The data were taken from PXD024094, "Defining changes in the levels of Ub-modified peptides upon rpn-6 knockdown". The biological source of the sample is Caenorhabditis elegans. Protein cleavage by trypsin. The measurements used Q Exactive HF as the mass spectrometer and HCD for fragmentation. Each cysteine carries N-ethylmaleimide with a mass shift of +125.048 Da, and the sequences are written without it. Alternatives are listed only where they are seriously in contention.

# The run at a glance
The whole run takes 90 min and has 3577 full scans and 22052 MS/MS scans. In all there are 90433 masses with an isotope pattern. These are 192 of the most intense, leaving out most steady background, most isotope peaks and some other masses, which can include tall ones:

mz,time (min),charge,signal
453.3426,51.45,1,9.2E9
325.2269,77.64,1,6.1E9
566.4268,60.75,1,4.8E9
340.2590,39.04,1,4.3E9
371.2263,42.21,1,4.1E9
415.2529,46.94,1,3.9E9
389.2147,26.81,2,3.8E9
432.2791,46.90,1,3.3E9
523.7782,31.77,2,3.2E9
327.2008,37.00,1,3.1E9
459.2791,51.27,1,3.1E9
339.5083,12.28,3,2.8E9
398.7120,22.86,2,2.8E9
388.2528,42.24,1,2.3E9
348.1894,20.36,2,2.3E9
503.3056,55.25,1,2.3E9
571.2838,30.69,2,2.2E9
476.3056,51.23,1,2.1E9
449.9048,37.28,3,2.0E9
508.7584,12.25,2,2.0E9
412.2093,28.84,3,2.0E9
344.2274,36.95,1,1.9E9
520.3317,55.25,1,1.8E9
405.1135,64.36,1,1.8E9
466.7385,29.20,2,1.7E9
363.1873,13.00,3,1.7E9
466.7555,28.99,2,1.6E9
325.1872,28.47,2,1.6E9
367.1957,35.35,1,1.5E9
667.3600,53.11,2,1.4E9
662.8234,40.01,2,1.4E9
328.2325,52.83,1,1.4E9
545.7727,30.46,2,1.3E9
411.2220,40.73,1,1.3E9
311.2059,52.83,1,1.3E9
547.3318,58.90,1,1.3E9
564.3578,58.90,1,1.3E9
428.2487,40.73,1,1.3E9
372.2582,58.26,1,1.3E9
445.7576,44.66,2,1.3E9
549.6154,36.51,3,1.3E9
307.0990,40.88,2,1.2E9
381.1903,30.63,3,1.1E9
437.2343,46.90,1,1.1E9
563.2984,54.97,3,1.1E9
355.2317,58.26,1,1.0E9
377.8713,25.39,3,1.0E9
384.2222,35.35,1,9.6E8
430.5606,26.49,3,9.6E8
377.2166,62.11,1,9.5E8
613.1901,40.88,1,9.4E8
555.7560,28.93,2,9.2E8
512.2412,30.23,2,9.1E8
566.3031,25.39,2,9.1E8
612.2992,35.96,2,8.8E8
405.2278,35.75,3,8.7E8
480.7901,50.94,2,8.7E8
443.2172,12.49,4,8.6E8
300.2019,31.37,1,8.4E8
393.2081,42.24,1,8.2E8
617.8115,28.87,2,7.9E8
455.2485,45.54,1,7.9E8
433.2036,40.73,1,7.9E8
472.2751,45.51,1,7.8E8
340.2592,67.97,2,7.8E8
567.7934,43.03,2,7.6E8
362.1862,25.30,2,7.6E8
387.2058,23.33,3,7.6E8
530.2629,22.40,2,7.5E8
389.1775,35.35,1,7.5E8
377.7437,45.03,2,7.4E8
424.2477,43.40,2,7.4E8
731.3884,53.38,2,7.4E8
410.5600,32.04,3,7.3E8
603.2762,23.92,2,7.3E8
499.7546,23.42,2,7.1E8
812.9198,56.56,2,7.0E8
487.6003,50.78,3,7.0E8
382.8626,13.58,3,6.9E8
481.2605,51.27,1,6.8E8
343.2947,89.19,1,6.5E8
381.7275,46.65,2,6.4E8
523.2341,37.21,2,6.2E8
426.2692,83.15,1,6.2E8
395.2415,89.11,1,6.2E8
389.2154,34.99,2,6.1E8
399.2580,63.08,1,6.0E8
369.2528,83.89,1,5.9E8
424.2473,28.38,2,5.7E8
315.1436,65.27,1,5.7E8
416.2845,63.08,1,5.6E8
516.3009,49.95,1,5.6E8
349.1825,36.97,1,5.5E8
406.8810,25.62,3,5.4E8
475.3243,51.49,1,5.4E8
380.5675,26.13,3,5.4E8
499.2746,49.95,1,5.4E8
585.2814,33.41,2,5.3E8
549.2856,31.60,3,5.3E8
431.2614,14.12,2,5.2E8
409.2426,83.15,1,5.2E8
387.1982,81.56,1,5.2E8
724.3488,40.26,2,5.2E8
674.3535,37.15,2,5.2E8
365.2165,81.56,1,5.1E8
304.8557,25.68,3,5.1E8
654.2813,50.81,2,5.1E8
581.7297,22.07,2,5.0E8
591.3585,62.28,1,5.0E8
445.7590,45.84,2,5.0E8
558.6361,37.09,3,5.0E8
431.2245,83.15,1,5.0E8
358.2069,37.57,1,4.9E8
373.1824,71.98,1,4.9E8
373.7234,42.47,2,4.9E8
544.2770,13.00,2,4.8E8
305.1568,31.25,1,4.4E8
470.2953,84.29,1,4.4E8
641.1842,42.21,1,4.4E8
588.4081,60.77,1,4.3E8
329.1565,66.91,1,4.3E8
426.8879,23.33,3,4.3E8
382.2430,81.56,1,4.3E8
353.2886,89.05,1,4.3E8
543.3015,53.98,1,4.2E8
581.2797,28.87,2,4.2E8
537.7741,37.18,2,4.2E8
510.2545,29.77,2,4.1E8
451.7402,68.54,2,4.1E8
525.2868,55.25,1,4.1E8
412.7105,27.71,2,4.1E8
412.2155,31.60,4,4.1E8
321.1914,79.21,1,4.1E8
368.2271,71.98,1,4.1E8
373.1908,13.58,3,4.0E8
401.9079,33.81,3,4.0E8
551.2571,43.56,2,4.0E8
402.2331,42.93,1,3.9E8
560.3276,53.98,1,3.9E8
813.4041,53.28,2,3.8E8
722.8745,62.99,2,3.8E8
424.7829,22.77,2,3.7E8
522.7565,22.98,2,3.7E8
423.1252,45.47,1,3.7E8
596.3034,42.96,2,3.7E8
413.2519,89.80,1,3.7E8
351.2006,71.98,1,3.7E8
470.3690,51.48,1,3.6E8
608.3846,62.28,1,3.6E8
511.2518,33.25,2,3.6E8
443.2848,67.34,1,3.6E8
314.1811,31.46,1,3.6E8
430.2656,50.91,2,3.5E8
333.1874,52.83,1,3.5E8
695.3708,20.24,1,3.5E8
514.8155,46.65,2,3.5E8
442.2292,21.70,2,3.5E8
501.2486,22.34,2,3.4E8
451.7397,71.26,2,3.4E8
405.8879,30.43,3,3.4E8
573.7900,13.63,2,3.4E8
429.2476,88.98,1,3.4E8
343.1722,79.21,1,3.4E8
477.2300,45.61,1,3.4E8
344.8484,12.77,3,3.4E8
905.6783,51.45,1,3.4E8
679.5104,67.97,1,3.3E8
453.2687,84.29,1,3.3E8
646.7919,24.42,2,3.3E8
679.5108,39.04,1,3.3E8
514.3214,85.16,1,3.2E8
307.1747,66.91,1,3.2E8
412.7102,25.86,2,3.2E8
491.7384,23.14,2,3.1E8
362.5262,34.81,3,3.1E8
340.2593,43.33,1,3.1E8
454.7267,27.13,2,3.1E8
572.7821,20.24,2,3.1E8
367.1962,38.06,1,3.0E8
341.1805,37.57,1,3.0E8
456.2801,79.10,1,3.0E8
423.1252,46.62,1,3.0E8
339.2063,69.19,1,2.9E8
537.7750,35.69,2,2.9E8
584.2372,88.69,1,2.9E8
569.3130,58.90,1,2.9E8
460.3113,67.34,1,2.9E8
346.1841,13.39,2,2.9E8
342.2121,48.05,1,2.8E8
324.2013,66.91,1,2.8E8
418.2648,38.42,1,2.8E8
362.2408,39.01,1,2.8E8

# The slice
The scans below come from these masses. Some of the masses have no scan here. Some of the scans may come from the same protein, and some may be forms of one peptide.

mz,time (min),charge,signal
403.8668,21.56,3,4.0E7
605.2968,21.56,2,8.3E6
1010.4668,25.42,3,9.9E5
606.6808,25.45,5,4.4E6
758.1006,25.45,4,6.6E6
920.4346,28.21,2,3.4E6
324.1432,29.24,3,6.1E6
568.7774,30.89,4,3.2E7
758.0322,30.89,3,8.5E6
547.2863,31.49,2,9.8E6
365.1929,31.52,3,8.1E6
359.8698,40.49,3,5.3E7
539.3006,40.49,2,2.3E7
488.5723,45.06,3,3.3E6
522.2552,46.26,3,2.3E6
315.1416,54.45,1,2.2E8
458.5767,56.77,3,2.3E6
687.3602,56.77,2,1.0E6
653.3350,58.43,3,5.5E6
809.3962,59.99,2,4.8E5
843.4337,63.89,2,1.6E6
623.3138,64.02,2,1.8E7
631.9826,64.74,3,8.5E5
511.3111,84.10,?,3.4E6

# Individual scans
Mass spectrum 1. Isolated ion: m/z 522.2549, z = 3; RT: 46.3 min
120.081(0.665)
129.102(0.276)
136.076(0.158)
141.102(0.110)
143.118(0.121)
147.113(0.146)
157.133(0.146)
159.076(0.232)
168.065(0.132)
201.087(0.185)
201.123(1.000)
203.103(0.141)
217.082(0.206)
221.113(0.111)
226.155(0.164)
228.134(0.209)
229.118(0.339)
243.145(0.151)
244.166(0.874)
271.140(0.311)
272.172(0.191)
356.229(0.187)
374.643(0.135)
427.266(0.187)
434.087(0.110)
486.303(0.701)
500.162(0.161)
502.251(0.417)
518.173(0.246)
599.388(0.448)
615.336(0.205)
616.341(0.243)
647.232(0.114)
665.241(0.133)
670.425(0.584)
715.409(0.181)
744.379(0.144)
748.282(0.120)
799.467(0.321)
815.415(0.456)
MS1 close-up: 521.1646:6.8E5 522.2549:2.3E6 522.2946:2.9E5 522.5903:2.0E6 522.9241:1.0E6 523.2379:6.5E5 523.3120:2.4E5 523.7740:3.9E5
Marked peaks:
- 147.113: y1
- 244.166: y2
- 486.303: y3
- 599.388: y4
- 670.425: y5
- 799.467: y6
- 159.076: b2
- 518.173: b5
- 665.241: b6
- 129.102: y1-H2O
- 226.155: y2-H2O
- 500.162: b5-H2O
- 647.232: b6-H2O
- 748.282: b7-H2O
- 201.087: internal-EA
- 356.229: internal-IK(gg)
- 427.266: internal-AIK(gg)
- 120.081: immonium F
Peptide candidates:
- TGEDDFTEAIK(gg)PK (0.99)
Protein: BSD domain-containing protein (CELE_Y97E10AR.6, Q965R9)

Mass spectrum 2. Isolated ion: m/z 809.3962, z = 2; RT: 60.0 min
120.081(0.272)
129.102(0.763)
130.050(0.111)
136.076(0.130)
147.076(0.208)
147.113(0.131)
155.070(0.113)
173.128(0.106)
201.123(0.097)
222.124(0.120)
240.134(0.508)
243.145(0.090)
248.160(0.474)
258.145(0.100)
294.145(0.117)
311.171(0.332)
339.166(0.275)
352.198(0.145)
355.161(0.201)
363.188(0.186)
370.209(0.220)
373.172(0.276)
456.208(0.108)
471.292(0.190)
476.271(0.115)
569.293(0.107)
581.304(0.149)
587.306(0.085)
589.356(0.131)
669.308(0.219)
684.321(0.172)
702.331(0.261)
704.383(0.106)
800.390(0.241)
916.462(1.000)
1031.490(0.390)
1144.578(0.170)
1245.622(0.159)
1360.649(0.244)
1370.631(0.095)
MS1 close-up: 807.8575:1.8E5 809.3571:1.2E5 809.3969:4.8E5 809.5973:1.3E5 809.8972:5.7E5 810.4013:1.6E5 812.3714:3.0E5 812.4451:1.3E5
Marked peaks:
- 147.113: y1
- 248.160: y2
- 363.188: y3
- 476.271: y4
- 589.356: y5
- 704.383: y6
- 916.462: y8
- 1031.490: y9
- 1144.578: y10
- 1245.622: y11
- 1360.649: y12
- 258.145: b2
- 373.172: b3
- 587.306: b5
- 702.331: b6
- 1370.631: b12
- 129.102: y1-H2O
- 240.134: b2-H2O
- 355.161: b3-H2O
- 456.208: b4-H2O
- 569.293: b5-H2O
- 684.321: b6-H2O
- 800.390: parent-H2O^2+
- 669.308: internal-PDDLLD
Peptide candidates:
- EKDTLDPDDLLDTK (0.99)
Protein: Transthyretin-like protein 16 (ttr-16, P55955)

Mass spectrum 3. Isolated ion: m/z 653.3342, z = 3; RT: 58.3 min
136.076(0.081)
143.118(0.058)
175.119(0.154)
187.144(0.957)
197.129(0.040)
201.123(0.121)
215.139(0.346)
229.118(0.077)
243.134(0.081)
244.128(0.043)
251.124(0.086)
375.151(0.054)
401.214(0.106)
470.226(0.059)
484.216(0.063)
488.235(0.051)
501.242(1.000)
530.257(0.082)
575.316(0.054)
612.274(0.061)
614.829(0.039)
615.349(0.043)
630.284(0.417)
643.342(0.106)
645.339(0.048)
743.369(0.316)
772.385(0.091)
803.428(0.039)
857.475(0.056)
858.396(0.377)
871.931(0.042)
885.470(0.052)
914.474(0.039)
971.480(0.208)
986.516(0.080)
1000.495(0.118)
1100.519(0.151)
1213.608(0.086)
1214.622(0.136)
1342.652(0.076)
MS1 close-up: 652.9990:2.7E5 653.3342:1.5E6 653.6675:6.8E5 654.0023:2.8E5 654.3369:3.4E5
Marked peaks:
- 175.119: y1
- 501.242: y4
- 251.124: y4^2+
- 630.284: y5
- 743.369: y6
- 858.396: y7
- 971.480: y8
- 1100.519: y9
- 1213.608: y10
- 1342.652: y11
- 871.931: y14^2+
- 215.139: b2
- 615.349: b5
- 857.475: b7
- 986.516: b8
- 1214.622: b10
- 484.216: y4-NH3
- 612.274: y5-H2O
- 197.129: b2-H2O
- 187.144: a2
- 201.123: internal-LD-CO
- 229.118: internal-LD
- 243.134: internal-EI
- 401.214: internal-TGK(gg)
- 530.257: internal-TGK(gg)E
Peptide candidates:
- TLTGK(gg)EIELDIEPNDR as its M+1 isotope (0.99)
Protein: Ubiquitin-like protein NEDD8 (ned-8, Q93725)

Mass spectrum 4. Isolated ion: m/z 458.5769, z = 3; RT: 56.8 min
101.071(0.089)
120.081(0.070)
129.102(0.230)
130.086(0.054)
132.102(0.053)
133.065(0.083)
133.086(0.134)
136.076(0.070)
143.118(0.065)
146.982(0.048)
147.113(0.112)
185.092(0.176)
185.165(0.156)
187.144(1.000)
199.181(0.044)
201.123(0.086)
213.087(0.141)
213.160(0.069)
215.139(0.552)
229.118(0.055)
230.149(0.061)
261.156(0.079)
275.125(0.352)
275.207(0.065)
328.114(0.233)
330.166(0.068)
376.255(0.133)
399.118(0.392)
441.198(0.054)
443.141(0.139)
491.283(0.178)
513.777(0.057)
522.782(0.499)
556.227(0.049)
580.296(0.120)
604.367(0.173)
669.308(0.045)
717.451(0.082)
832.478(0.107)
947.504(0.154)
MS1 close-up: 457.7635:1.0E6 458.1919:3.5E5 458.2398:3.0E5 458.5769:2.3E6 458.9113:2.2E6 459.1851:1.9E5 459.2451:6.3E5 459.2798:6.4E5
Marked peaks:
- 147.113: y1
- 275.207: y2
- 376.255: y3
- 491.283: y4
- 604.367: y5
- 717.451: y6
- 832.478: y7
- 947.504: y8
- 522.782: y9^2+
- 580.296: y10^2+
- 215.139: b2
- 330.166: b3
- 129.102: y1-H2O
- 130.086: y1-NH3
- 513.777: y9-H2O^2+
- 187.144: a2
- 185.092: internal-DP-CO
- 201.123: internal-LD-CO
- 213.087: internal-DP
- 229.118: internal-LD
- 230.149: internal-TK
- 328.114: internal-DPD
- 441.198: internal-LDPD
- 443.141: internal-DPDD
- 669.308: internal-PDDLLD
Peptide candidates:
- TLDPDDLLDTKK (0.99)
Protein: Transthyretin-like protein 16 (ttr-16, P55955)

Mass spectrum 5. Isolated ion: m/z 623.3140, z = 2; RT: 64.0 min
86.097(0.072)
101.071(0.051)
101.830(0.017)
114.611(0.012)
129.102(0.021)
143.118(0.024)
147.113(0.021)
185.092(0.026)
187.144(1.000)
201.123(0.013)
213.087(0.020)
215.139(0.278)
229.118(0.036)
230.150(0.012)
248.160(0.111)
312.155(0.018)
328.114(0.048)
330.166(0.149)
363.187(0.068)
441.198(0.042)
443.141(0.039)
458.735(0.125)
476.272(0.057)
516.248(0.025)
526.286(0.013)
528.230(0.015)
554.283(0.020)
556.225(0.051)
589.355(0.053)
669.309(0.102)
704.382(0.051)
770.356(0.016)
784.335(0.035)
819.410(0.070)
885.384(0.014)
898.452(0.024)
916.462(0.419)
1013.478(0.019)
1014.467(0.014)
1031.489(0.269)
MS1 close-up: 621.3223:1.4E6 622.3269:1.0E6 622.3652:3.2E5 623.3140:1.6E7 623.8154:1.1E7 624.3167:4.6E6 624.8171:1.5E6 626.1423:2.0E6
Against scan 4, the neutral mass is about 128.10 Da lighter. Recurring here: that scan's b2, b3 and y1. Shifted by that mass: scan 4's y3 to 248.160 (y2 here), y4 to 363.187 (y3 here), y5 to 476.272 (y4 here), y6 to 589.355 (y5 here), y7 to 704.382 (y6 here).
Marked peaks:
- 147.113: y1
- 248.160: y2
- 363.187: y3
- 476.272: y4
- 589.355: y5
- 704.382: y6
- 819.410: y7
- 916.462: y8
- 458.735: y8^2+
- 1031.489: y9
- 516.248: y9^2+
- 215.139: b2
- 330.166: b3
- 770.356: b7
- 129.102: y1-H2O
- 230.150: y2-H2O
- 898.452: y8-H2O
- 1013.478: y9-H2O
- 1014.467: y9-NH3
- 312.155: b3-H2O
- 187.144: a2
- 185.092: internal-DP-CO
- 201.123: internal-LD-CO
- 213.087: internal-DP
- 229.118: internal-LD
- 328.114: internal-DPD
- 441.198: internal-LDPD
- 443.141: internal-DPDD
- 554.283: internal-PDDLL
- 669.309: internal-PDDLLD
- 86.097: immonium L/I
Peptide candidates:
- TLDPDDLLDTK (0.99)
Protein: Transthyretin-like protein 16 (ttr-16, P55955)

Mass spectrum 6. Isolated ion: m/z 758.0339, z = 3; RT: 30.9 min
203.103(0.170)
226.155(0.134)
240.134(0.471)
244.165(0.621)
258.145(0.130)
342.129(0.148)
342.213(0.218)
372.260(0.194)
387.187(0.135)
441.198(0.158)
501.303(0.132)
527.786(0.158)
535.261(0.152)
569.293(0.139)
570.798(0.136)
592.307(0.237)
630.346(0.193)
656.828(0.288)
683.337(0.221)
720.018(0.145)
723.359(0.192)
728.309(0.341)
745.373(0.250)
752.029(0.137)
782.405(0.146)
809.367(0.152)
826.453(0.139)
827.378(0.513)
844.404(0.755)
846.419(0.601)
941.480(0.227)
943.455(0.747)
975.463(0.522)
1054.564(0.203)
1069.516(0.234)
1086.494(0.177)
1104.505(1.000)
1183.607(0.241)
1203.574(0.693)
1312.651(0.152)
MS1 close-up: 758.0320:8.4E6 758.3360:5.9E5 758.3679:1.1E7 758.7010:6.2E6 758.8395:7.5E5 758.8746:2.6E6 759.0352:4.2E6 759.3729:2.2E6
Marked peaks:
- 244.165: y2
- 372.260: y3
- 501.303: y4
- 630.346: y5
- 745.373: y6
- 846.419: y7
- 975.463: y8
- 1104.505: y9
- 1203.574: y10
- 723.359: y11^2+
- 943.455: y15^2+
- 387.187: b3
- 728.309: b6
- 827.378: b7
- 1069.516: b8
- 535.261: b8^2+
- 226.155: y2-H2O
- 1086.494: y9-H2O
- 809.367: b7-H2O
- 752.029: parent-H2O^3+
- 240.134: internal-EK-H2O
- 258.145: internal-EK
- 342.129: internal-PED
- 342.213: internal-VK(gg)
- 441.198: internal-PEDV
- 683.337: internal-PEDVK(gg)
- 782.405: internal-PEDVK(gg)V
Peptide candidates:
- (ac)-SEKPEDVK(gg)VEETDEEKPK (0.95)
Protein: BSD domain-containing protein (CELE_Y97E10AR.6, Q965R9)

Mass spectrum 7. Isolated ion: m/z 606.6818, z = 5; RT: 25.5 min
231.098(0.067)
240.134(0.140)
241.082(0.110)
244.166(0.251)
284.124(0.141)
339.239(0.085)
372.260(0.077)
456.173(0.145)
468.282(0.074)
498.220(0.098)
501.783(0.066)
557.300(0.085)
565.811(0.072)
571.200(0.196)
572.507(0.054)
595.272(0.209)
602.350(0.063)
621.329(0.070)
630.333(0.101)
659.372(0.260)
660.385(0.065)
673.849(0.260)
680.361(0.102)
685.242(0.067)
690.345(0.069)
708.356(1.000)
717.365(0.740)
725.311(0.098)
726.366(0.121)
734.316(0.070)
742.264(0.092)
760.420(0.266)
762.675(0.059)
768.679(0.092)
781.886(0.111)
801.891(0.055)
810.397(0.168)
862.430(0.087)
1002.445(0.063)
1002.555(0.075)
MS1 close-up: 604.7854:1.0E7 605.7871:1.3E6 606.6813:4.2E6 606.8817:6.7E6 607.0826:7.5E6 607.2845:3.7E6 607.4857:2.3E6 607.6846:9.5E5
Marked peaks:
- 244.166: y2
- 372.260: y3
- 602.350: y5
- 659.372: y6
- 760.420: y7
- 1002.555: y8
- 501.783: y8^2+
- 565.811: y9^2+
- 630.333: y10^2+
- 673.849: y11^2+
- 717.365: y12^2+
- 781.886: y13^2+
- 810.397: y14^2+
- 768.679: y21^3+
- 726.366: b6
- 734.316: b14^2+
- 557.300: y9-NH3^2+
- 621.329: y10-H2O^2+
- 801.891: y14-NH3^2+
- 1002.445: y18-NH3^2+
- 241.082: b2-H2O
- 498.220: b4-H2O
- 595.272: b5-H2O
- 708.356: b6-H2O
- 862.430: b8-H2O
- 725.311: b14-H2O^2+
- 231.098: a2
- 284.124: internal-PGE
- 339.239: internal-KPL
- 456.173: internal-PGEGD
- 468.282: internal-EKPL
- 571.200: internal-PGEGDD
Peptide candidates:
- EEEKPLPGEGDDNGESSEQK(gg)TGTEKPK (0.99)
Protein: BSD domain-containing protein (CELE_Y97E10AR.6, Q965R9)

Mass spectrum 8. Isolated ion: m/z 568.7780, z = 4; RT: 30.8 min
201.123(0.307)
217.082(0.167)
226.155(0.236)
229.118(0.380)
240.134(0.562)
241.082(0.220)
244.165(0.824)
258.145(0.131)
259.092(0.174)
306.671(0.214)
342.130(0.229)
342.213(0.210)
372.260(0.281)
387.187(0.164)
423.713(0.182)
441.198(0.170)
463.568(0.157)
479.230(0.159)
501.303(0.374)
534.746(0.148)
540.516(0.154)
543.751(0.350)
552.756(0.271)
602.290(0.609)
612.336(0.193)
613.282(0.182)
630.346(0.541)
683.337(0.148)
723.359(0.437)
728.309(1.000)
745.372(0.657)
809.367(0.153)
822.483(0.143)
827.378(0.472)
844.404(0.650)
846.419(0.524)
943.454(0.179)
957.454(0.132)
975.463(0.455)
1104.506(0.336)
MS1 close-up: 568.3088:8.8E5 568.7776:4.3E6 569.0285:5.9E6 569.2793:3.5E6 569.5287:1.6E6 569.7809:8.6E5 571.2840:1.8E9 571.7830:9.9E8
The same neutral mass as scan 6, at another charge and at about the same time. Recurring here: scan 6's y4, y5, y6, y7, y8, y9, y11^2+ and y15^2+.
Marked peaks:
- 244.165: y2
- 372.260: y3
- 501.303: y4
- 630.346: y5
- 745.372: y6
- 846.419: y7
- 423.713: y7^2+
- 975.463: y8
- 1104.506: y9
- 552.756: y9^2+
- 602.290: y10^2+
- 723.359: y11^2+
- 943.454: y15^2+
- 259.092: b2
- 387.187: b3
- 613.282: b5
- 728.309: b6
- 827.378: b7
- 226.155: y2-H2O
- 612.336: y5-H2O
- 306.671: y5-H2O^2+
- 957.454: y8-H2O
- 479.230: y8-H2O^2+
- 543.751: y9-H2O^2+
- 241.082: b2-H2O
- 809.367: b7-H2O
- 201.123: internal-VE-CO
- 217.082: internal-TD
- 229.118: internal-VE
- 240.134: internal-EK-H2O
- 258.145: internal-EK
- 342.130: internal-PED
- 342.213: internal-VK(gg)
- 441.198: internal-PEDV
- 683.337: internal-PEDVK(gg)
Peptide candidates:
- (ac)-SEKPEDVK(gg)VEETDEEKPK (0.99)
Protein: BSD domain-containing protein (CELE_Y97E10AR.6, Q965R9)

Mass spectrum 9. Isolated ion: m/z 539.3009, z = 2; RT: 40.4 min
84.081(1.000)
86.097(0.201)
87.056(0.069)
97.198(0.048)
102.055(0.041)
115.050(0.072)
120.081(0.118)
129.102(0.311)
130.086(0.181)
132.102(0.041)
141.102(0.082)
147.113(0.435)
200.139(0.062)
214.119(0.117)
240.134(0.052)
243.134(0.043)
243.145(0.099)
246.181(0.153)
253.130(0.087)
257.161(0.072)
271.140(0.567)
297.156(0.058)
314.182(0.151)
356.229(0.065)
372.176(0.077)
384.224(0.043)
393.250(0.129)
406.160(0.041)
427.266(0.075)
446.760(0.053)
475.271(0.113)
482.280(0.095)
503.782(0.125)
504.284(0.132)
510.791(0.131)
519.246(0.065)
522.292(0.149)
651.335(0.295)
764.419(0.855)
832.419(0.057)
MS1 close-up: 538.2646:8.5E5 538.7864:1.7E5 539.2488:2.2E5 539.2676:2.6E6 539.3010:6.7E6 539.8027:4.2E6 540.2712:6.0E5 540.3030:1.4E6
Marked peaks:
- 147.113: y1
- 246.181: y2
- 393.250: y3
- 522.292: y4
- 651.335: y5
- 764.419: y6
- 503.782: y7^2+
- 314.182: b2
- 427.266: b3
- 832.419: b6
- 129.102: y1-H2O
- 130.086: y1-NH3
- 504.284: y4-H2O
- 297.156: b2-NH3
- 243.134: internal-IE
- 356.229: internal-K(gg)I
- 372.176: internal-IEE
- 406.160: internal-EEF
- 519.246: internal-IEEF
- 84.081: immonium K-NH3
- 86.097: immonium L/I
- 102.055: immonium E
- 120.081: immonium F
Peptide candidates:
- AK(gg)IEEFVK (0.99)
Protein: glutamate synthase (NADH) (CELE_W07E11.1, K8F7V7)

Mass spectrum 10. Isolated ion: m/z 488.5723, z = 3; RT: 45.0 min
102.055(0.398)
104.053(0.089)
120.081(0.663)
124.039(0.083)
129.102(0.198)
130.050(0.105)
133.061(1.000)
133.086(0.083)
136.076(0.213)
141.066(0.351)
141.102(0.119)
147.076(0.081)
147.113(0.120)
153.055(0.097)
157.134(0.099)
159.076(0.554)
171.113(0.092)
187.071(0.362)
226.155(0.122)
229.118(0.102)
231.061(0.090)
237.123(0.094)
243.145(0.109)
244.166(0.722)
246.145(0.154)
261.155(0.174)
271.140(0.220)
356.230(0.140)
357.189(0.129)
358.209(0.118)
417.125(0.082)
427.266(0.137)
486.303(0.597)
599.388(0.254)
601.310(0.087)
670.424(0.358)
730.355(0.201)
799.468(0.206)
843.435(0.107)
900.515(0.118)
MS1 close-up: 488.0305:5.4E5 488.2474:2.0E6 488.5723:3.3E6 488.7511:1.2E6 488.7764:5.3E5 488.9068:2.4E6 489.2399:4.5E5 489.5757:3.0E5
Compared with scan 1, this peptide measures about 101.05 Da lighter. Shared peaks include that scan's y1, y2, y3, y4, y5 and y6. Moved by the same mass: scan 1's b5 to 417.125 (b4 here).
Marked peaks:
- 147.113: y1
- 244.166: y2
- 486.303: y3
- 599.388: y4
- 670.424: y5
- 799.468: y6
- 900.515: y7
- 187.071: b2
- 417.125: b4
- 129.102: y1-H2O
- 226.155: y2-H2O
- 159.076: a2
- 231.061: internal-DD
- 356.230: internal-IK(gg)
- 427.266: internal-AIK(gg)
- 102.055: immonium E
- 120.081: immonium F
Peptide candidates:
- GEDDFTEAIK(gg)PK (0.99)
Protein: BSD domain-containing protein (CELE_Y97E10AR.6, Q965R9)

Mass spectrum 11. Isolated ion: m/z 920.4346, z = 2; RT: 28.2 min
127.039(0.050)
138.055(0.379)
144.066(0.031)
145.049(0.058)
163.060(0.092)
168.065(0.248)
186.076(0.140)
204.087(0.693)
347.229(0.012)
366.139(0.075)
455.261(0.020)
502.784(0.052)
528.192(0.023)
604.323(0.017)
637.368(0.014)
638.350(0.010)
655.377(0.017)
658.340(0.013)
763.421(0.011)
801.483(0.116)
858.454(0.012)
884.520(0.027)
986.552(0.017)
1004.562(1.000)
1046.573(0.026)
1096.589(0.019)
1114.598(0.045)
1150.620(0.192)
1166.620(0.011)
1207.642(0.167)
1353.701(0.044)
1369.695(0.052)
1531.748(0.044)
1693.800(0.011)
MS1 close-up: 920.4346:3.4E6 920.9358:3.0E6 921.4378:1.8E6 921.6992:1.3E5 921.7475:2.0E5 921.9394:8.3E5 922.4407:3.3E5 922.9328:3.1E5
Marked peaks:
- 347.229: y3
- 455.261: b4
- 655.377: b6
- 637.368: b6-H2O
- 638.350: b6-NH3
- 138.055: HexNAc fragment
- 144.066: HexNAc fragment
- 168.065: HexNAc-2H2O
- 186.076: HexNAc-H2O
- 204.087: HexNAc
- 366.139: HexHexNAc
- 502.784: Y1^2+
- 528.192: Hex2HexNAc
- 604.323: Y2^2+
- 801.483: Y0
- 1004.562: Y1
- 1150.620: Y1+Fuc
- 1207.642: Y2
- 1353.701: Y2+Fuc
- 1369.695: Y3
- 1531.748: Y4
- 1693.800: Y5
Peptide candidates:
- LQN(HexNAc2Hex3Fuc1)VTVK (0.90)
Protein: Transthyretin-like protein 16 (ttr-16, P55955)

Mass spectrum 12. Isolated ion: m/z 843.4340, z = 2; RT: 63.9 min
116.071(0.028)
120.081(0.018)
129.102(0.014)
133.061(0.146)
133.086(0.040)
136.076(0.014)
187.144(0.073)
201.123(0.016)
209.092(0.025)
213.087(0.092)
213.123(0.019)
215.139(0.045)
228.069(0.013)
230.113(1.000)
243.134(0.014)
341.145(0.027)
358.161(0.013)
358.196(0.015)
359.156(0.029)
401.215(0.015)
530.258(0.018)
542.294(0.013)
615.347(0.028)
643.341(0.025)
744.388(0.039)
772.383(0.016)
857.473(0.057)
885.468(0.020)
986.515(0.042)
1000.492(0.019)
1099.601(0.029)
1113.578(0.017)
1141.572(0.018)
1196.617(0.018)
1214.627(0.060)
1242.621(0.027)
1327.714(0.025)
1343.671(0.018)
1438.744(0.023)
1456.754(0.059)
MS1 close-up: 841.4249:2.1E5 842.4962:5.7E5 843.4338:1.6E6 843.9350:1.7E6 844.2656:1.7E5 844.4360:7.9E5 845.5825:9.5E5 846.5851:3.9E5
Marked peaks:
- 133.061: y1
- 230.113: y2
- 359.156: y3
- 215.139: b2
- 615.347: b5
- 744.388: b6
- 857.473: b7
- 986.515: b8
- 1099.601: b9
- 1214.627: b10
- 1327.714: b11
- 1456.754: b12
- 213.087: y2-NH3
- 341.145: y3-H2O
- 1196.617: b10-H2O
- 1438.744: b12-H2O
- 187.144: a2
- 243.134: internal-EI
- 358.161: internal-ELD
- 401.215: internal-TGK(gg)
- 530.258: internal-TGK(gg)E
- 542.294: internal-GK(gg)EI
Peptide candidates:
- TLTGK(gg)EIELDIEPN (0.99)
Protein: Ubiquitin-like protein NEDD8 (ned-8, Q93725)

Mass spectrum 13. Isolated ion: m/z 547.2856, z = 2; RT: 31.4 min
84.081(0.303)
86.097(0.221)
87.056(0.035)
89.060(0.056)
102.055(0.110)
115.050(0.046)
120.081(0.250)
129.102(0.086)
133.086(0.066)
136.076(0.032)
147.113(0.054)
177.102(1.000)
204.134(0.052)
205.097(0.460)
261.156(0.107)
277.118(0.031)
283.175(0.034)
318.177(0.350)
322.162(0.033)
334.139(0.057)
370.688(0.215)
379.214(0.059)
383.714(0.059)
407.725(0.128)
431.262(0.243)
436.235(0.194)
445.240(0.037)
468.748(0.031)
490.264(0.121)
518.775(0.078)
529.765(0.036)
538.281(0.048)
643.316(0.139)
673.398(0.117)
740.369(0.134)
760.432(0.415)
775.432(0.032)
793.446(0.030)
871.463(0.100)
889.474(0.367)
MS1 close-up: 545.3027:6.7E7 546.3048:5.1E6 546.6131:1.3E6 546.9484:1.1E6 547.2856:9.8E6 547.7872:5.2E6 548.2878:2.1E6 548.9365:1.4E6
Marked peaks:
- 147.113: y1
- 204.134: y2
- 261.156: y3
- 318.177: y4
- 431.262: y5
- 673.398: y6
- 760.432: y7
- 889.474: y8
- 445.240: y8^2+
- 518.775: y9^2+
- 205.097: b2
- 334.139: b3
- 129.102: y1-H2O
- 871.463: y8-H2O
- 436.235: y8-H2O^2+
- 177.102: a2
- 538.281: parent-H2O^2+
- 87.056: internal-GG-CO
- 115.050: internal-GG
- 277.118: internal-FE
- 84.081: immonium K-NH3
- 86.097: immonium L/I
- 102.055: immonium E
- 120.081: immonium F
Peptide candidates:
- GFESK(gg)IGGGK (0.99)
Protein: Small ribosomal subunit protein eS24 (rps-24, Q1XFY9)

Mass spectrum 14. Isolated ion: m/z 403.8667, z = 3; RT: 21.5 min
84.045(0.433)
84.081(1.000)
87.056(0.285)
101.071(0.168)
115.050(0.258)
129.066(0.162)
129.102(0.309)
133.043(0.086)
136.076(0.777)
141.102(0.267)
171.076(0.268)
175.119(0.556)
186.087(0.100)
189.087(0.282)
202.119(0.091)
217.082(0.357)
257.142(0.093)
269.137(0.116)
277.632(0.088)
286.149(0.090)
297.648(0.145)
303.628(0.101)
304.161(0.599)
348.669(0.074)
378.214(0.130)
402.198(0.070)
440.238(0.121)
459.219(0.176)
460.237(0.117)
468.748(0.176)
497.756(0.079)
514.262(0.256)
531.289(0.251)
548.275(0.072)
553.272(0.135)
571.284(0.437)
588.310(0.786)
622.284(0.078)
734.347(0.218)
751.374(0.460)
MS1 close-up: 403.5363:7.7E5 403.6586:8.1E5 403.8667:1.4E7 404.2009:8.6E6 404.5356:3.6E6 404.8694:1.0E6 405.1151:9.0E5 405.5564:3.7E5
Marked peaks:
- 175.119: y1
- 304.161: y2
- 202.119: y3^2+
- 531.289: y4
- 588.310: y5
- 751.374: y6
- 217.082: b2
- 459.219: b3
- 622.284: b4
- 286.149: y2-H2O
- 514.262: y4-NH3
- 257.142: y4-H2O^2+
- 571.284: y5-NH3
- 734.347: y6-NH3
- 189.087: a2
- 186.087: internal-GQ
- 84.045: immonium E-H2O
- 101.071: immonium Q
- 136.076: immonium Y
Peptide candidates:
- TDK(gg)YGQVER (0.99)
Protein: SHSP domain-containing protein (hsp-17, Q20660)

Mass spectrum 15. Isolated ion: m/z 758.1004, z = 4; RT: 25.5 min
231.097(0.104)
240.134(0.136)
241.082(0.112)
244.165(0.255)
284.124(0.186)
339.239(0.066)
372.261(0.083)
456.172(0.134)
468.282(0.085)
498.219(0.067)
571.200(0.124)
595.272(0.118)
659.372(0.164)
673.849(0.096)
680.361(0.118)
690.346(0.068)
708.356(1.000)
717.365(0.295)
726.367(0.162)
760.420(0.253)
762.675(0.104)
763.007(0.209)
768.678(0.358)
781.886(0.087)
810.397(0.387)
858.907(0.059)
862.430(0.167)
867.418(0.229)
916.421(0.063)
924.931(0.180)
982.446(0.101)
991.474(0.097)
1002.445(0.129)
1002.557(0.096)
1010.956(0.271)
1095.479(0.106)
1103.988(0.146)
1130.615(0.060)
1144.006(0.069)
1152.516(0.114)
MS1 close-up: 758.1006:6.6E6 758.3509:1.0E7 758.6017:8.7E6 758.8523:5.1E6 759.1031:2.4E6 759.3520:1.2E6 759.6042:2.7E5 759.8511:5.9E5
Same neutral mass as scan 7, in a different charge state and at about the same time. The peaks in common include that scan's y6, y7, y8, y11^2+, y12^2+, y13^2+, y14^2+ and y21^3+.
Marked peaks:
- 244.165: y2
- 372.261: y3
- 659.372: y6
- 760.420: y7
- 1002.557: y8
- 1130.615: y9
- 673.849: y11^2+
- 717.365: y12^2+
- 781.886: y13^2+
- 810.397: y14^2+
- 867.418: y15^2+
- 924.931: y16^2+
- 982.446: y17^2+
- 1010.956: y18^2+
- 1103.988: y20^2+
- 1152.516: y21^2+
- 768.678: y21^3+
- 726.367: b6
- 858.907: y15-NH3^2+
- 916.421: y16-NH3^2+
- 1002.445: y18-NH3^2+
- 1095.479: y20-NH3^2+
- 1144.006: y21-NH3^2+
- 241.082: b2-H2O
- 498.219: b4-H2O
- 595.272: b5-H2O
- 708.356: b6-H2O
- 862.430: b8-H2O
- 991.474: b9-H2O
- 231.097: a2
- 284.124: internal-PGE
- 339.239: internal-KPL
- 456.172: internal-PGEGD
- 468.282: internal-EKPL
- 571.200: internal-PGEGDD
Peptide candidates:
- EEEKPLPGEGDDNGESSEQK(gg)TGTEKPK (0.99)
Protein: BSD domain-containing protein (CELE_Y97E10AR.6, Q965R9)

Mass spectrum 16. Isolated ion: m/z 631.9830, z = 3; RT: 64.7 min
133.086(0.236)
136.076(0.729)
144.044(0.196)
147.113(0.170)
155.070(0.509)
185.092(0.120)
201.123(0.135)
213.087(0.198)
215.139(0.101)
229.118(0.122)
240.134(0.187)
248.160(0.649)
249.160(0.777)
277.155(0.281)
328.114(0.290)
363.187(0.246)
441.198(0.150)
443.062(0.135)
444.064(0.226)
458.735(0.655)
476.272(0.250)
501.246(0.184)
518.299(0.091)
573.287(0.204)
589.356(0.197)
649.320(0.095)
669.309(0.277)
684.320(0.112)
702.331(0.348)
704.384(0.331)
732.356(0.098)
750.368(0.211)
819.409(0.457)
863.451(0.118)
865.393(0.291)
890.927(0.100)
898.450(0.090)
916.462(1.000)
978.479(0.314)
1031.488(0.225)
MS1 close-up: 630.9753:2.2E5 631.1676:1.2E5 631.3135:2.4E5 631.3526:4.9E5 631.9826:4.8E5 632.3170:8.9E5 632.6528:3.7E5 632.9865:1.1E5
Compared with scan 2, the neutral mass is about 276.15 Da heavier. Shared peaks include that scan's y1, y2, y3, y4, y5, y6, y8 and y9. Shifted by that mass: scan 2's b3 to 649.320 (b5 here), b5 to 863.451 (b7 here), b6 to 978.479 (b8 here).
Marked peaks:
- 147.113: y1
- 248.160: y2
- 363.187: y3
- 476.272: y4
- 589.356: y5
- 704.384: y6
- 819.409: y7
- 916.462: y8
- 458.735: y8^2+
- 1031.488: y9
- 890.927: y15^2+
- 277.155: b2
- 649.320: b5
- 750.368: b6
- 863.451: b7
- 978.479: b8
- 898.450: y8-H2O
- 732.356: b6-H2O
- 249.160: a2
- 185.092: internal-DP-CO
- 201.123: internal-LD-CO
- 213.087: internal-DP
- 215.139: internal-TL
- 229.118: internal-LD
- 328.114: internal-DPD
- 441.198: internal-LDPD
- 669.309: internal-PDDLLD
- 136.076: immonium Y
Peptide candidates:
- LYEKDTLDPDDLLDTK (0.99)
Protein: Transthyretin-like protein 16 (ttr-16, P55955)

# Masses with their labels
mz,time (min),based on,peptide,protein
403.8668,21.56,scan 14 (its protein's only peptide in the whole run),TDK(gg)YGQVER,hsp-17 (rests on one peptide)
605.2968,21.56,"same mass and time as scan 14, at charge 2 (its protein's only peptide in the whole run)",TDK(gg)YGQVER,hsp-17 (rests on one peptide)
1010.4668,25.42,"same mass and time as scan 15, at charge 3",EEEKPLPGEGDDNGESSEQK(gg)TGTEKPK,BSD domain-containing protein (Q965R9)
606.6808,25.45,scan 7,EEEKPLPGEGDDNGESSEQK(gg)TGTEKPK,BSD domain-containing protein (Q965R9)
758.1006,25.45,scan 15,EEEKPLPGEGDDNGESSEQK(gg)TGTEKPK,BSD domain-containing protein (Q965R9)
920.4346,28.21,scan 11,LQN(HexNAc2Hex3Fuc1)VTVK,ttr-16
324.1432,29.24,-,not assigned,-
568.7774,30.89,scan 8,(ac)-SEKPEDVK(gg)VEETDEEKPK,BSD domain-containing protein (Q965R9)
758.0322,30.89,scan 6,(ac)-SEKPEDVK(gg)VEETDEEKPK,BSD domain-containing protein (Q965R9)
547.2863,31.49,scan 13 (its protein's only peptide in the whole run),GFESK(gg)IGGGK,rps-24 (rests on one peptide)
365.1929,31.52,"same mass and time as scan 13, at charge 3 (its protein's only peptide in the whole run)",GFESK(gg)IGGGK,rps-24 (rests on one peptide)
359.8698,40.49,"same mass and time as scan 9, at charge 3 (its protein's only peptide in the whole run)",AK(gg)IEEFVK,glutamate synthase (NADH) (K8F7V7) (rests on one peptide)
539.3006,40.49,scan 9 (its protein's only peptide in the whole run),AK(gg)IEEFVK,glutamate synthase (NADH) (K8F7V7) (rests on one peptide)
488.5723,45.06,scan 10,GEDDFTEAIK(gg)PK,BSD domain-containing protein (Q965R9)
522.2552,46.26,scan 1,TGEDDFTEAIK(gg)PK,BSD domain-containing protein (Q965R9)
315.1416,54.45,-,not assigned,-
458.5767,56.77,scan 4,TLDPDDLLDTKK,ttr-16
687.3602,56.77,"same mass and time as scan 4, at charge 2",TLDPDDLLDTKK,ttr-16
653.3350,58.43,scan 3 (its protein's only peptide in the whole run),TLTGK(gg)EIELDIEPNDR as its M+1 isotope,ned-8 (rests on one peptide)
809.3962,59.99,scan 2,EKDTLDPDDLLDTK,ttr-16
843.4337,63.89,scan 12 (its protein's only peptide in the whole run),TLTGK(gg)EIELDIEPN,ned-8 (rests on one peptide)
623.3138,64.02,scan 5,TLDPDDLLDTK,ttr-16
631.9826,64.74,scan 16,LYEKDTLDPDDLLDTK,ttr-16
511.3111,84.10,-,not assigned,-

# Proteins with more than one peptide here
- Scans 1, 6, 7, 8, 10 and 15: 4 peptides of BSD domain-containing protein (CELE_Y97E10AR.6, Q965R9). These scans cover residues 2-19, 110-136 and 169-181 of its 368 residues.
- Scans 2, 4, 5, 11 and 16: 5 peptides of Transthyretin-like protein 16 (ttr-16, P55955). These scans cover residues 21-27 and 44-60 of its 132 residues.
- Scans 3 and 12: 2 peptides of Ubiquitin-like protein NEDD8 (ned-8, Q93725). These scans cover residues 7-22 of its 77 residues.